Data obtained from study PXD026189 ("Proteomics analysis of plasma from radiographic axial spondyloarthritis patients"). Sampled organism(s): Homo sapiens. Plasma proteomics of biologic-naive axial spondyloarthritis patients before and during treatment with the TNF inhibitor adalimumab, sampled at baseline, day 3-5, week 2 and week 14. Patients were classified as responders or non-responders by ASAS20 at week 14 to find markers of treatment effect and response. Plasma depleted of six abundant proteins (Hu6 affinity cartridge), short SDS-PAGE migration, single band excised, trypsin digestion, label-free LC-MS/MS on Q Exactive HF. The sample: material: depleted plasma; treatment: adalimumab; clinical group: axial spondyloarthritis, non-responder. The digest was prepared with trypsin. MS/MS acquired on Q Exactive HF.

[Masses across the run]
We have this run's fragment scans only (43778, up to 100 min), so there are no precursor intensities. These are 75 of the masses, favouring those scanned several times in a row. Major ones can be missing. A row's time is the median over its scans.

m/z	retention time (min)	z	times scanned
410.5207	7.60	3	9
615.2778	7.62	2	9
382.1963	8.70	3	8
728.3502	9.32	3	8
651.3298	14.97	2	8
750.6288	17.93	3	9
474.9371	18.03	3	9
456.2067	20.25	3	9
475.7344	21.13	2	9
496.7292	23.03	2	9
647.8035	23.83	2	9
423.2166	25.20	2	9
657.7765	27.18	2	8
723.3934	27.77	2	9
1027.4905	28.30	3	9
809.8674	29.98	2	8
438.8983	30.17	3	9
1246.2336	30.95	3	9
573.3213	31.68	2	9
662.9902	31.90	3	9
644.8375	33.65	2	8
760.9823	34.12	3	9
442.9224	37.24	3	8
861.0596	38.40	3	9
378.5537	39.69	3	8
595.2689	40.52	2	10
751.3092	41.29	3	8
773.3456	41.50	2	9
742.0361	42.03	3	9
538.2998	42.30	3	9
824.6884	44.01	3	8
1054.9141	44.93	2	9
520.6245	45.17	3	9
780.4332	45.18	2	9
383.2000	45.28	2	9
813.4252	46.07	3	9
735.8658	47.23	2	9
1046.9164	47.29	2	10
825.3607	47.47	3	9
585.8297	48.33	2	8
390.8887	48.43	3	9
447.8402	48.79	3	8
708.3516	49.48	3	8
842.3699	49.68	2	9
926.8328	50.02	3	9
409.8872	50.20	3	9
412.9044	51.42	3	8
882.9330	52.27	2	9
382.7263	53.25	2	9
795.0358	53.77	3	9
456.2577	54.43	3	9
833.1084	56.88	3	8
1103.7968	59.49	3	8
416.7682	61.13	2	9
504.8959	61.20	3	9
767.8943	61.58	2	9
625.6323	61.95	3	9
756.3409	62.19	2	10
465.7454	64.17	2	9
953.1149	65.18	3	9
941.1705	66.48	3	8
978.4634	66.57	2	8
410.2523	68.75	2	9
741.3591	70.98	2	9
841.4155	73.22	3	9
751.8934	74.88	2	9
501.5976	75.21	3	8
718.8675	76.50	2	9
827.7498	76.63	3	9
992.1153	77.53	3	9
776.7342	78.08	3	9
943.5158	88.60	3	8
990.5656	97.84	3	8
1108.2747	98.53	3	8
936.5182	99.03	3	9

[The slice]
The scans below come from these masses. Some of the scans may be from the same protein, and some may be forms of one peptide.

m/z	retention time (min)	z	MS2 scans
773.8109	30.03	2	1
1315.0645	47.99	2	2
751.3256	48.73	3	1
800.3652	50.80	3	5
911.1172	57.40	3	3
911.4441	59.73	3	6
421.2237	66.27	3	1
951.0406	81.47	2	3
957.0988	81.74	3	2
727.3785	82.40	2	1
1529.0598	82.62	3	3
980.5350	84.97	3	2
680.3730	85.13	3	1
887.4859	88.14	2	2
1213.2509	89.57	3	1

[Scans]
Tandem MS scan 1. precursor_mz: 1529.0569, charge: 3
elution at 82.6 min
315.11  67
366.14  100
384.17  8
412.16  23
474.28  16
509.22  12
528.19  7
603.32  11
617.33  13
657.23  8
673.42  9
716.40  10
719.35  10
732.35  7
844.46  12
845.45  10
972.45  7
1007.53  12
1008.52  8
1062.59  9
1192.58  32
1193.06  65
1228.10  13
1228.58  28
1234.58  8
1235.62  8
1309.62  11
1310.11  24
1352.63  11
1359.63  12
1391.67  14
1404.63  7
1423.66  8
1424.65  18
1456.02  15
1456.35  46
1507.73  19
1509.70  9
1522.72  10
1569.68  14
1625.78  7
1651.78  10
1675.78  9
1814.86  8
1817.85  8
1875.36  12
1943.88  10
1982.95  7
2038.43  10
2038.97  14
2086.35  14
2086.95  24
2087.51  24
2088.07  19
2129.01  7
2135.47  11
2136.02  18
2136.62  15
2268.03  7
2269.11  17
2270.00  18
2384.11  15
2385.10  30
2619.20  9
Likeliest peptide: C(cam)GPPPPIDNGDITSFPLSVYAPASSVEYQC(cam)QNLYQLEGNKR at M+3
Est. probability: 0.90
Alternatives: none
Marked peaks: 315.11 (b3+), 384.17 (a4+), 412.16 (b4+), 474.28 (y4+), 509.22 (b5+), 603.32 (y5+), 617.33 (int PPPPID), 716.40 (y6+), 719.35 (b7+), 844.46 (y7+), 1007.53 (y8+), 1192.58 (y20++), 1228.10 (y21++), 1309.62 (y22++), 1310.11 (y22++ isotope), 1404.63 (b14-NH3+), 1507.73 (y26++), 1522.72 (y12+), 1817.85 (y32++), 2129.01 (y17+), 2384.11 (y20+), 2385.10 (y20+ isotope)

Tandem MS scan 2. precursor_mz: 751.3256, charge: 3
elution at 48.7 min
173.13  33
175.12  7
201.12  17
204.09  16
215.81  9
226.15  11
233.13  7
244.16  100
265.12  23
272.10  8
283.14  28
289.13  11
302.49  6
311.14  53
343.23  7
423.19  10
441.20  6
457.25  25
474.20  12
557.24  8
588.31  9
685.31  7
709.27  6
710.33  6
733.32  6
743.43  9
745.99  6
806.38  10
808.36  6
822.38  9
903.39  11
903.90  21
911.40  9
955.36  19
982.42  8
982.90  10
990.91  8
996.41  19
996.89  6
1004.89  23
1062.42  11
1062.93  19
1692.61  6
Likeliest peptide: KC(cam)SYTEDAQC(cam)IDGTIEVPK with a potassium ion in place of a proton (+37.956 Da) (unlocalised)
Est. probability: 0.40
Alternatives: none
Source protein: Beta-2-glycoprotein 1 (APOH, P02749), if the peptide is right
Marked peaks: 226.15 (y2-H2O+), 244.16 (y2+), 272.10 (b2-NH3+), 289.13 (b2+), 343.23 (y3+), 733.32 (y13-H2O++), 743.43 (y7+), 955.36 (b8+), 982.42 (y17++), 996.41 (b17-NH3++), 1004.89 (b17++), 1062.42 (y18++), 1062.93 (y18++ isotope)

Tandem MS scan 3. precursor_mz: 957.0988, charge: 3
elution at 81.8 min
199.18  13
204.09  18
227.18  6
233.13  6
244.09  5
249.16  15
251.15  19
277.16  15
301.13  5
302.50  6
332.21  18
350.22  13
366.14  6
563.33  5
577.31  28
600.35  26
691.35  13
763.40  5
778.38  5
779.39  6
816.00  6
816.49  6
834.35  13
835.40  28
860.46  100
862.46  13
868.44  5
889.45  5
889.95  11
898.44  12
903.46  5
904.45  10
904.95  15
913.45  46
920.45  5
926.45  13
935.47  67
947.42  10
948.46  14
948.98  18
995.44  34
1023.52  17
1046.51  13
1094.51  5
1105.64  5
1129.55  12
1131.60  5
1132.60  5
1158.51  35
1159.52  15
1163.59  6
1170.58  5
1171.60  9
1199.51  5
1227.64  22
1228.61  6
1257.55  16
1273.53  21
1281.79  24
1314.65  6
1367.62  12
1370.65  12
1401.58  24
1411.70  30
Likeliest peptide: none found

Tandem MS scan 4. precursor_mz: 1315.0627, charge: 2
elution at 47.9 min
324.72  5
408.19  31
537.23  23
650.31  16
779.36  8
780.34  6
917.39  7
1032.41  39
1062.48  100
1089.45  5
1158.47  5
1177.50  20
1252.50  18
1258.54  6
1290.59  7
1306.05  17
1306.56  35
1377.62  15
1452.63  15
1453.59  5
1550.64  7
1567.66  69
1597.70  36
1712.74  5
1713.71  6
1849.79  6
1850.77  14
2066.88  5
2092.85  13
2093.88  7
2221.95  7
Likeliest peptide: DKATFGC(cam)HDGYSLDGPEEIEC(cam)TK
Est. probability: 0.98
Alternatives: none
Source protein: Beta-2-glycoprotein 1 (APOH, P02749)
Marked peaks: 408.19 (y3+), 537.23 (y4+), 650.31 (y5+), 779.36 (y6+), 780.34 (b7+), 917.39 (b8+), 1032.41 (b9+), 1062.48 (y9+), 1089.45 (b10+), 1177.50 (y10+), 1252.50 (b11+), 1290.59 (y11+), 1306.05 (p-H2O++), 1306.56 (p-NH3++), 1377.62 (y12+), 1452.63 (b13+), 1550.64 (b14-NH3+), 1567.66 (b14+), 1597.70 (y14+), 1712.74 (y15+), 1849.79 (y16+), 1850.77 (b17+), 2066.88 (y18+), 2221.95 (b20+)

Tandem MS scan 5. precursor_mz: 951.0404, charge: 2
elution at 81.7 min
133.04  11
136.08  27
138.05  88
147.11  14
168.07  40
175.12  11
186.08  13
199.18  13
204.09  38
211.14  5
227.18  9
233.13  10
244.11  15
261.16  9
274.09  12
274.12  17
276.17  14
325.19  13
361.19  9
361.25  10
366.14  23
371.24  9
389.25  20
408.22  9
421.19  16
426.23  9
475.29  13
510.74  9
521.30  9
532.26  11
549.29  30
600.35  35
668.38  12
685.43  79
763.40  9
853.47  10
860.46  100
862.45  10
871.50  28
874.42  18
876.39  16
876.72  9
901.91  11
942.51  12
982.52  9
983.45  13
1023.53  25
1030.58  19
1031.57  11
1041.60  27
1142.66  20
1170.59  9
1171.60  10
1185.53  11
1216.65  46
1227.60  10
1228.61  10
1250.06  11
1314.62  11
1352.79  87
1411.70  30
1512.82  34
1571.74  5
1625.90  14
Likeliest peptide: KFIC(cam)PLTGLWPINTLK
Est. probability: 0.99
Alternatives: none
Source protein: Beta-2-glycoprotein 1 (APOH, P02749)
Marked peaks: 133.04 (Imm-C(cam)), 147.11 (y1+), 211.14 (int PL), 261.16 (int FI), 274.12 (int IC(cam)), 276.17 (b2+), 325.19 (int PIN), 361.25 (y3+), 371.24 (b3-H2O+), 389.25 (b3+), 421.19 (int FIC(cam)), 426.23 (int PINT), 475.29 (y4+), 532.26 (b4-NH3+), 549.29 (b4+), 668.38 (y12-NH3++), 685.43 (y6+), 860.46 (b7+), 871.50 (y7+), 1030.58 (b9+), 1041.60 (y9+), 1142.66 (y10+), 1216.65 (b10+), 1352.79 (y12+), 1512.82 (y13+), 1625.90 (y14+)

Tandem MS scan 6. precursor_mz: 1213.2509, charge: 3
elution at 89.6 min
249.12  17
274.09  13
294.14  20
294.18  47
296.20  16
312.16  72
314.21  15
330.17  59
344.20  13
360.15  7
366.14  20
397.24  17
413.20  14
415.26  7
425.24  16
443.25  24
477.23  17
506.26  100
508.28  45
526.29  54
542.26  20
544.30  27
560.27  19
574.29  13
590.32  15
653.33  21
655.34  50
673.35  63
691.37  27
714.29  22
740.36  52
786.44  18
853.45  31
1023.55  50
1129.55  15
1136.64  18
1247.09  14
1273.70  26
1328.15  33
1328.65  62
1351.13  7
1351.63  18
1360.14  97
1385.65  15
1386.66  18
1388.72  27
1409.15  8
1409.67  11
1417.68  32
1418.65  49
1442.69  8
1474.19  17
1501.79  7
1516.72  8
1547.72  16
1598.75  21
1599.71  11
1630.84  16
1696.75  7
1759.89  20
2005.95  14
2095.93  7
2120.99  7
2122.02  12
Likeliest peptide: ETVLTFIDPEGSEVDM(ox)VEEIDHIGIISFPDFK
Est. probability: 0.99
Alternatives: none
Source protein: Complement C5 (C5, P01031)
Marked peaks: 249.12 (int TF), 294.18 (y2+), 296.20 (int TVL-H2O), 312.16 (b3-H2O+), 314.21 (int TVL), 330.17 (b3+), 360.15 (int FPD), 415.26 (a4+), 425.24 (b4-H2O+), 443.25 (b4+), 477.23 (int TFID), 506.26 (y4+), 526.29 (b5-H2O+), 544.30 (b5+), 653.33 (y5+), 673.35 (b6-H2O+), 691.37 (b6+), 740.36 (y6+), 786.44 (b7-H2O+), 853.45 (y7+), 1023.55 (y9+), 1136.64 (y10+), 1247.09 (y22++), 1273.70 (y11+), 1328.15 (y24-CH4SO++), 1328.65 (y24-CH4SO++ isotope), 1351.13 (y24-H2O++), 1351.63 (y24-NH3++), 1360.14 (y24++), 1388.72 (y12+), 1409.15 (y25-NH3++), 1418.65 (b13+), 1474.19 (y26++), 1501.79 (y13+), 1547.72 (y27++), 1630.84 (y14+), 1759.89 (y15+), 2120.99 (y18+)

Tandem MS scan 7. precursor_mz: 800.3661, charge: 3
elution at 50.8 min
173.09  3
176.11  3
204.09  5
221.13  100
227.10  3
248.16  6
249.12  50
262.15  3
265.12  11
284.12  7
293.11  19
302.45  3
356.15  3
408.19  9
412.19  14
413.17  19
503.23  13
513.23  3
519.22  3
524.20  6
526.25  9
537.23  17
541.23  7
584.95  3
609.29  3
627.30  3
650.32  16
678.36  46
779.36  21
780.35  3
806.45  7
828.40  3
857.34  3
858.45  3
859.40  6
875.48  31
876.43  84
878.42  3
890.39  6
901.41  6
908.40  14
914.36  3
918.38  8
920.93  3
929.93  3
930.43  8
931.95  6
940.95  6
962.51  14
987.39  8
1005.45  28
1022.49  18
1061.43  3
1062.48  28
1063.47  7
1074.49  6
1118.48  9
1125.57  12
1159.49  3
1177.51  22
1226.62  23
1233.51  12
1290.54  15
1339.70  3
Likeliest peptide: TFYEP(ox)GEEITYSC(cam)KPGYVSR
Est. probability: 0.35
Alternatives: none
Source protein: Beta-2-glycoprotein 1 (APOH, P02749), if the peptide is right
Marked peaks: 221.13 (a2+), 249.12 (b2+), 262.15 (y2+), 412.19 (b3+), 513.23 (a4+), 541.23 (b4+), 678.36 (y6+), 806.45 (y7+), 920.93 (y16-H2O++), 929.93 (y16++)

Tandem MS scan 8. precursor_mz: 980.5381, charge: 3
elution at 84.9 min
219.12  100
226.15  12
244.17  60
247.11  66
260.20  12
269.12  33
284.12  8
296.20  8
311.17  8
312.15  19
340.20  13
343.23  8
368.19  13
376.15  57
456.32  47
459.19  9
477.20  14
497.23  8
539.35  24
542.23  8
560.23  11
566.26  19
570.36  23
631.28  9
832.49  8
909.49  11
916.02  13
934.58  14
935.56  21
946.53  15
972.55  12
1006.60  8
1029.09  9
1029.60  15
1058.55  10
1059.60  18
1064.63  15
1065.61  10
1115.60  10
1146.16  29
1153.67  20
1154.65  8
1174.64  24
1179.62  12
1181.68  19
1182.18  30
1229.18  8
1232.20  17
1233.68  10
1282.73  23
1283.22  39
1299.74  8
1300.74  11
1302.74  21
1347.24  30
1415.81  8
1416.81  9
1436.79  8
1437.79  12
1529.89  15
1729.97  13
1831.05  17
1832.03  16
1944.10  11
Likeliest peptide: M(ox)VETTAYALLTSLNLKDINYVNPVIK
Est. probability: 0.90
Alternatives: none
Source protein: Complement C5 (C5, P01031)
Marked peaks: 219.12 (a2+), 247.11 (b2+), 260.20 (y2+), 311.17 (int VNP), 312.15 (b3-CH4SO+), 376.15 (b3+), 456.32 (y4+), 459.19 (b4-H2O+), 477.20 (b4+), 560.23 (b5-H2O+), 570.36 (y5+), 631.28 (b6-H2O+), 832.49 (y7+), 916.02 (y16++), 946.53 (y8+), 972.55 (y17++), 1029.09 (y18++), 1029.60 (y18++ isotope), 1059.60 (y9+), 1064.63 (y19++), 1146.16 (y20++), 1174.64 (y10+), 1181.68 (y21++), 1182.18 (y21++ isotope), 1232.20 (y22++), 1282.73 (y23++), 1302.74 (y11+), 1347.24 (y24++), 1415.81 (y12+), 1416.81 (y12+ isotope), 1529.89 (y13+), 1729.97 (y15+), 1831.05 (y16+), 1944.10 (y17+)

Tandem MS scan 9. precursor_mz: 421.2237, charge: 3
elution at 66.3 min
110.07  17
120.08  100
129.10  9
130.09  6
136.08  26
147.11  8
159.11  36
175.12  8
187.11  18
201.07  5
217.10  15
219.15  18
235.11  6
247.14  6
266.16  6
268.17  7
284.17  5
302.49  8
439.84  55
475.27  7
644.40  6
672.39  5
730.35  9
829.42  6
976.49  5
Likeliest peptide: VSVFVDW(diox)IHK
Est. probability: 0.85
Alternatives: none
Source protein: Hepatocyte growth factor-like protein (MST1, P26927) (or a close relative)
Marked peaks: 110.07 (Imm-H), 120.08 (Imm-F), 129.10 (y1-H2O+), 130.09 (y1-NH3+), 147.11 (y1+), 159.11 (a2+), 187.11 (b2+), 219.15 (int VF-CO), 247.14 (int VF), 266.16 (y2-H2O+), 268.17 (b3-H2O+), 284.17 (y2+), 730.35 (y5+), 829.42 (y6+), 976.49 (y7+)

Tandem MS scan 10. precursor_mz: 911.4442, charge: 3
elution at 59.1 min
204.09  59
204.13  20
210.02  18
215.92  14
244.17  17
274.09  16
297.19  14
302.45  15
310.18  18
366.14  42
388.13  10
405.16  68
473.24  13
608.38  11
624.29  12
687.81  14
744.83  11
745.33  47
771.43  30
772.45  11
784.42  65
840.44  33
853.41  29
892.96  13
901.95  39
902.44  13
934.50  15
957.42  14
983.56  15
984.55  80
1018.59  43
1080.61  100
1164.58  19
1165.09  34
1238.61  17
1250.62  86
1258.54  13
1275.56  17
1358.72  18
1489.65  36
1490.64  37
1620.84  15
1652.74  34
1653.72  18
Likeliest peptide: C(cam)PFPSRPDNGFVN(deam)YPAKPTLYYK
Est. probability: 0.99
Alternatives: none
Source protein: Beta-2-glycoprotein 1 (APOH, P02749)
Marked peaks: 297.19 (int PAK), 310.18 (y2+), 405.16 (b3+), 473.24 (y3+), 608.38 (int PAKPTL), 687.81 (b12++), 745.33 (b6+), 784.42 (y6+), 957.42 (b8+), 983.56 (y8+), 1080.61 (y9+), 1164.58 (y20++), 1258.54 (b11-NH3+), 1275.56 (b11+), 1358.72 (y11+), 1489.65 (b13+), 1652.74 (b14+)

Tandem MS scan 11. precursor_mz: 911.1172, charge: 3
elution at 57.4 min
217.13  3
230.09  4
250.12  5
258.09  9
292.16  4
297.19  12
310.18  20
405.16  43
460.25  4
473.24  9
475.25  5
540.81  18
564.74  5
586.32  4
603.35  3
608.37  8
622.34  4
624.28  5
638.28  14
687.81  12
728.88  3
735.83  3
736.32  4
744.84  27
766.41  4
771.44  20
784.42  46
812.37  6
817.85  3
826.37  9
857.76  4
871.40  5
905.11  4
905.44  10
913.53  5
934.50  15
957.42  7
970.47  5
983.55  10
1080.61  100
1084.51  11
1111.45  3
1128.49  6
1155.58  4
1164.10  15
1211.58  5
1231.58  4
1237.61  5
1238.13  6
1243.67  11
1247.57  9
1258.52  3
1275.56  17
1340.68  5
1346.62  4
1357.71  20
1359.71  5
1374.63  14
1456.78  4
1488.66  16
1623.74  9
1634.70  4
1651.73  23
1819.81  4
Against scan 10, the neutral mass is about 0.98 Da lighter. Recurring here: scan 10's b8+, b11+, b12++, y2+, y3+, y6+, y8+ and y9+. Shifted by that mass, divided by the ion's charge: scan 10's b13+ to 1488.66, b14+ to 1651.73, y11+ to 1357.71, y20++ to 1164.10.
Likeliest peptide: C(cam)PFPSRPDNGFVNYPAKPTLYYK
Est. probability: 0.98
Alternatives: none
Source protein: Beta-2-glycoprotein 1 (APOH, P02749)
Marked peaks: 230.09 (a2+), 258.09 (b2+), 292.16 (y2-H2O+), 297.19 (int PAK), 310.18 (y2+), 405.16 (b3+), 460.25 (int YPAK), 473.24 (y3+), 475.25 (int PTLY), 540.81 (y9++), 564.74 (b10++), 586.32 (y4+), 608.37 (int PAKPTL), 622.34 (y10++), 638.28 (b11++), 687.81 (b12++), 728.88 (y12++), 735.83 (b13-H2O++), 736.32 (b13-NH3++), 744.84 (b13++), 766.41 (y6-H2O+), 784.42 (y6+), 817.85 (b14-NH3++), 826.37 (b14++), 905.11 (p-H2O+++), 905.44 (p-NH3+++), 957.42 (b8+), 983.55 (y8+), 1080.61 (y9+), 1111.45 (b10-NH3+), 1128.49 (b10+), 1155.58 (y20-NH3++), 1164.10 (y20++), 1211.58 (b21++), 1243.67 (y10+), 1258.52 (b11-NH3+), 1275.56 (b11+), 1340.68 (y11-NH3+), 1357.71 (y11+), 1374.63 (b12+), 1456.78 (y12+), 1488.66 (b13+), 1623.74 (a14+), 1634.70 (b14-NH3+), 1651.73 (b14+), 1819.81 (b16+)

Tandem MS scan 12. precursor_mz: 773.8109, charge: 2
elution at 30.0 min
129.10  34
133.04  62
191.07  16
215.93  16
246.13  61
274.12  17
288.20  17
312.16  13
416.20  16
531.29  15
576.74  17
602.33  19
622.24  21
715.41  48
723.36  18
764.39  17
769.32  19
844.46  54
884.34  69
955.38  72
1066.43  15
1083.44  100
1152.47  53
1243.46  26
Likeliest peptide: KC(cam)SYTEDAQC(cam)IDG
Est. probability: 0.99
Alternatives: none
Source protein: Beta-2-glycoprotein 1 (APOH, P02749)
Marked peaks: 133.04 (Imm-C(cam)), 191.07 (y2+), 246.13 (int C(cam)I-CO), 274.12 (int C(cam)I), 622.24 (b10++), 769.32 (b6+), 884.34 (b7+), 955.38 (b8+), 1083.44 (b9+), 1243.46 (b10+)

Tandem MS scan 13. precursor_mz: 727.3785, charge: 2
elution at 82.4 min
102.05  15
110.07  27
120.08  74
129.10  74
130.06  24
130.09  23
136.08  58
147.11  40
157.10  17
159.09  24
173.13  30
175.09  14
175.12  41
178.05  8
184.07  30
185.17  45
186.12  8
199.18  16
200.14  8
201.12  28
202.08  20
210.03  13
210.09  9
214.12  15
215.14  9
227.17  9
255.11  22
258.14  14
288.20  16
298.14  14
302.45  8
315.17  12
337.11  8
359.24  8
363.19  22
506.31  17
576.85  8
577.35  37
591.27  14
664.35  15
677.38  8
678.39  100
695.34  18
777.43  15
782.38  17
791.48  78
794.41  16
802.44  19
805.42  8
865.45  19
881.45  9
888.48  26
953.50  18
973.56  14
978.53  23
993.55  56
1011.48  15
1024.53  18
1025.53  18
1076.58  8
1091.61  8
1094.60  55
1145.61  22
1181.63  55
Likeliest peptide: GGSASTW(ox)LTAFALR
Est. probability: 0.90
Alternatives: none
Source protein: Complement C5 (C5, P01031)
Marked peaks: 120.08 (Imm-F), 159.09 (Imm-W), 175.12 (y1+), 184.07 (b3-H2O+), 202.08 (b3+), 215.14 (int LT), 255.11 (b4-H2O+), 288.20 (y2+), 359.24 (y3+), 506.31 (y4+), 577.35 (y5+), 678.39 (y6+), 791.48 (y7+), 993.55 (y8+), 1076.58 (y9-H2O+), 1094.60 (y9+), 1181.63 (y10+)

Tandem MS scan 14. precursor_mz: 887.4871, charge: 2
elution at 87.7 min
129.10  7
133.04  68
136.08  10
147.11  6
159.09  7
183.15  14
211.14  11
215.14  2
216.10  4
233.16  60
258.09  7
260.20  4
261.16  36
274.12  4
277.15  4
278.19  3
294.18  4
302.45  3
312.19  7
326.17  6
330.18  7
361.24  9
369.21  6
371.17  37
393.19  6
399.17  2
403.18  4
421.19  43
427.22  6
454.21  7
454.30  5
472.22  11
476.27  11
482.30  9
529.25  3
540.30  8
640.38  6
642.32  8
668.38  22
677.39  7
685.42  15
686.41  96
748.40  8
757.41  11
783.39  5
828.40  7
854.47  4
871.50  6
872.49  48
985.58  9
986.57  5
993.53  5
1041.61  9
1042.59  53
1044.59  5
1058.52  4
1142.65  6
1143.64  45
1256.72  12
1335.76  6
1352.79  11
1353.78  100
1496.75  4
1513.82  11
Likeliest peptide: FIC(cam)PLTGLWPIN(deam)TLK
Est. probability: 0.99
Alternatives: none
Source protein: Beta-2-glycoprotein 1 (APOH, P02749)
Marked peaks: 129.10 (y1-H2O+), 133.04 (Imm-C(cam)), 147.11 (y1+), 159.09 (Imm-W), 183.15 (int PL-CO), 211.14 (int PL), 215.14 (int LT), 233.16 (a2+), 258.09 (int C(cam)P), 260.20 (y2+), 261.16 (b2+), 274.12 (int IC(cam)), 294.18 (int PLT-H2O), 312.19 (int PLT), 326.17 (int PIN(deam)), 361.24 (y3+), 369.21 (int PLTG), 371.17 (int IC(cam)P), 393.19 (a3+), 403.18 (b3-H2O+), 421.19 (b3+), 427.22 (int PIN(deam)T), 472.22 (int C(cam)PLT), 476.27 (y4+), 482.30 (int PLTGL), 540.30 (int PIN(deam)TL), 668.38 (y12-H2O++), 677.39 (y12++), 686.41 (y6+), 748.40 (y13-H2O++), 757.41 (y13++), 854.47 (y7-H2O+), 872.49 (y7+), 985.58 (y8+), 1042.59 (y9+), 1143.64 (y10+), 1256.72 (y11+), 1335.76 (y12-H2O+), 1353.78 (y12+), 1496.75 (b13-H2O+), 1513.82 (y13+)

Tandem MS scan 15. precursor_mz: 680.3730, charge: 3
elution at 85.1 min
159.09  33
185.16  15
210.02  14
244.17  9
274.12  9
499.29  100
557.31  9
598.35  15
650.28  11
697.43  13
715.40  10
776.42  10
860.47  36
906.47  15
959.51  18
Likeliest peptide: VALIC(cam)LPPEWYVVPPGTK
Est. probability: 0.90
Alternatives: none
Source protein: Hepatocyte growth factor-like protein (MST1, P26927) (or a close relative)
Marked peaks: 159.09 (Imm-W), 274.12 (int IC(cam)), 499.29 (y5+), 557.31 (b5+), 598.35 (y6+), 697.43 (y7+), 860.47 (y8+)

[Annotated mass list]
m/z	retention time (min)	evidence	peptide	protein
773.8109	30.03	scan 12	KC(cam)SYTEDAQC(cam)IDG	APOH
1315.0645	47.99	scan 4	DKATFGC(cam)HDGYSLDGPEEIEC(cam)TK	APOH
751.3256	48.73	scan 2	KC(cam)SYTEDAQC(cam)IDGTIEVPK + a potassium ion in place of a proton (+37.956 Da) (site open) (only a guess)	APOH, if the peptide is right
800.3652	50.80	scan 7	TFYEP(ox)GEEITYSC(cam)KPGYVSR (only a guess)	APOH, if the peptide is right
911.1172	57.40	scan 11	C(cam)PFPSRPDNGFVNYPAKPTLYYK	APOH
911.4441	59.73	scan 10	C(cam)PFPSRPDNGFVN(deam)YPAKPTLYYK	APOH
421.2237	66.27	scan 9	VSVFVDW(diox)IHK	MST1 (or a close relative)
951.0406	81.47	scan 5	KFIC(cam)PLTGLWPINTLK	APOH
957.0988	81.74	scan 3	unlabelled	-
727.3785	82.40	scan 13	GGSASTW(ox)LTAFALR	C5
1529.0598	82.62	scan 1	C(cam)GPPPPIDNGDITSFPLSVYAPASSVEYQC(cam)QNLYQLEGNKR at M+3	-
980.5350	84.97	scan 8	M(ox)VETTAYALLTSLNLKDINYVNPVIK	C5
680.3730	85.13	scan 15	VALIC(cam)LPPEWYVVPPGTK	MST1 (or a close relative)
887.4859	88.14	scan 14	FIC(cam)PLTGLWPIN(deam)TLK	APOH
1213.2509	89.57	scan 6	ETVLTFIDPEGSEVDM(ox)VEEIDHIGIISFPDFK	C5

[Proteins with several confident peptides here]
- Scans 4, 5, 10, 11, 12 and 14: 5 peptides of Beta-2-glycoprotein 1 (APOH, P02749). These scans cover residues 63-78, 205-250 and 306-318 of its 345 residues. Scans 2 and 7 may belong here too.
- Scans 6, 8 and 13: 3 peptides of Complement C5 (C5, P01031). These scans cover residues 158-189, 1071-1084 and 1247-1272 of its 1676 residues.
- Scans 9 and 15: 2 peptides of Hepatocyte growth factor-like protein (MST1, P26927). These scans cover residues 584-601 and 697-706 of its 711 residues. Each could also come from a close relative.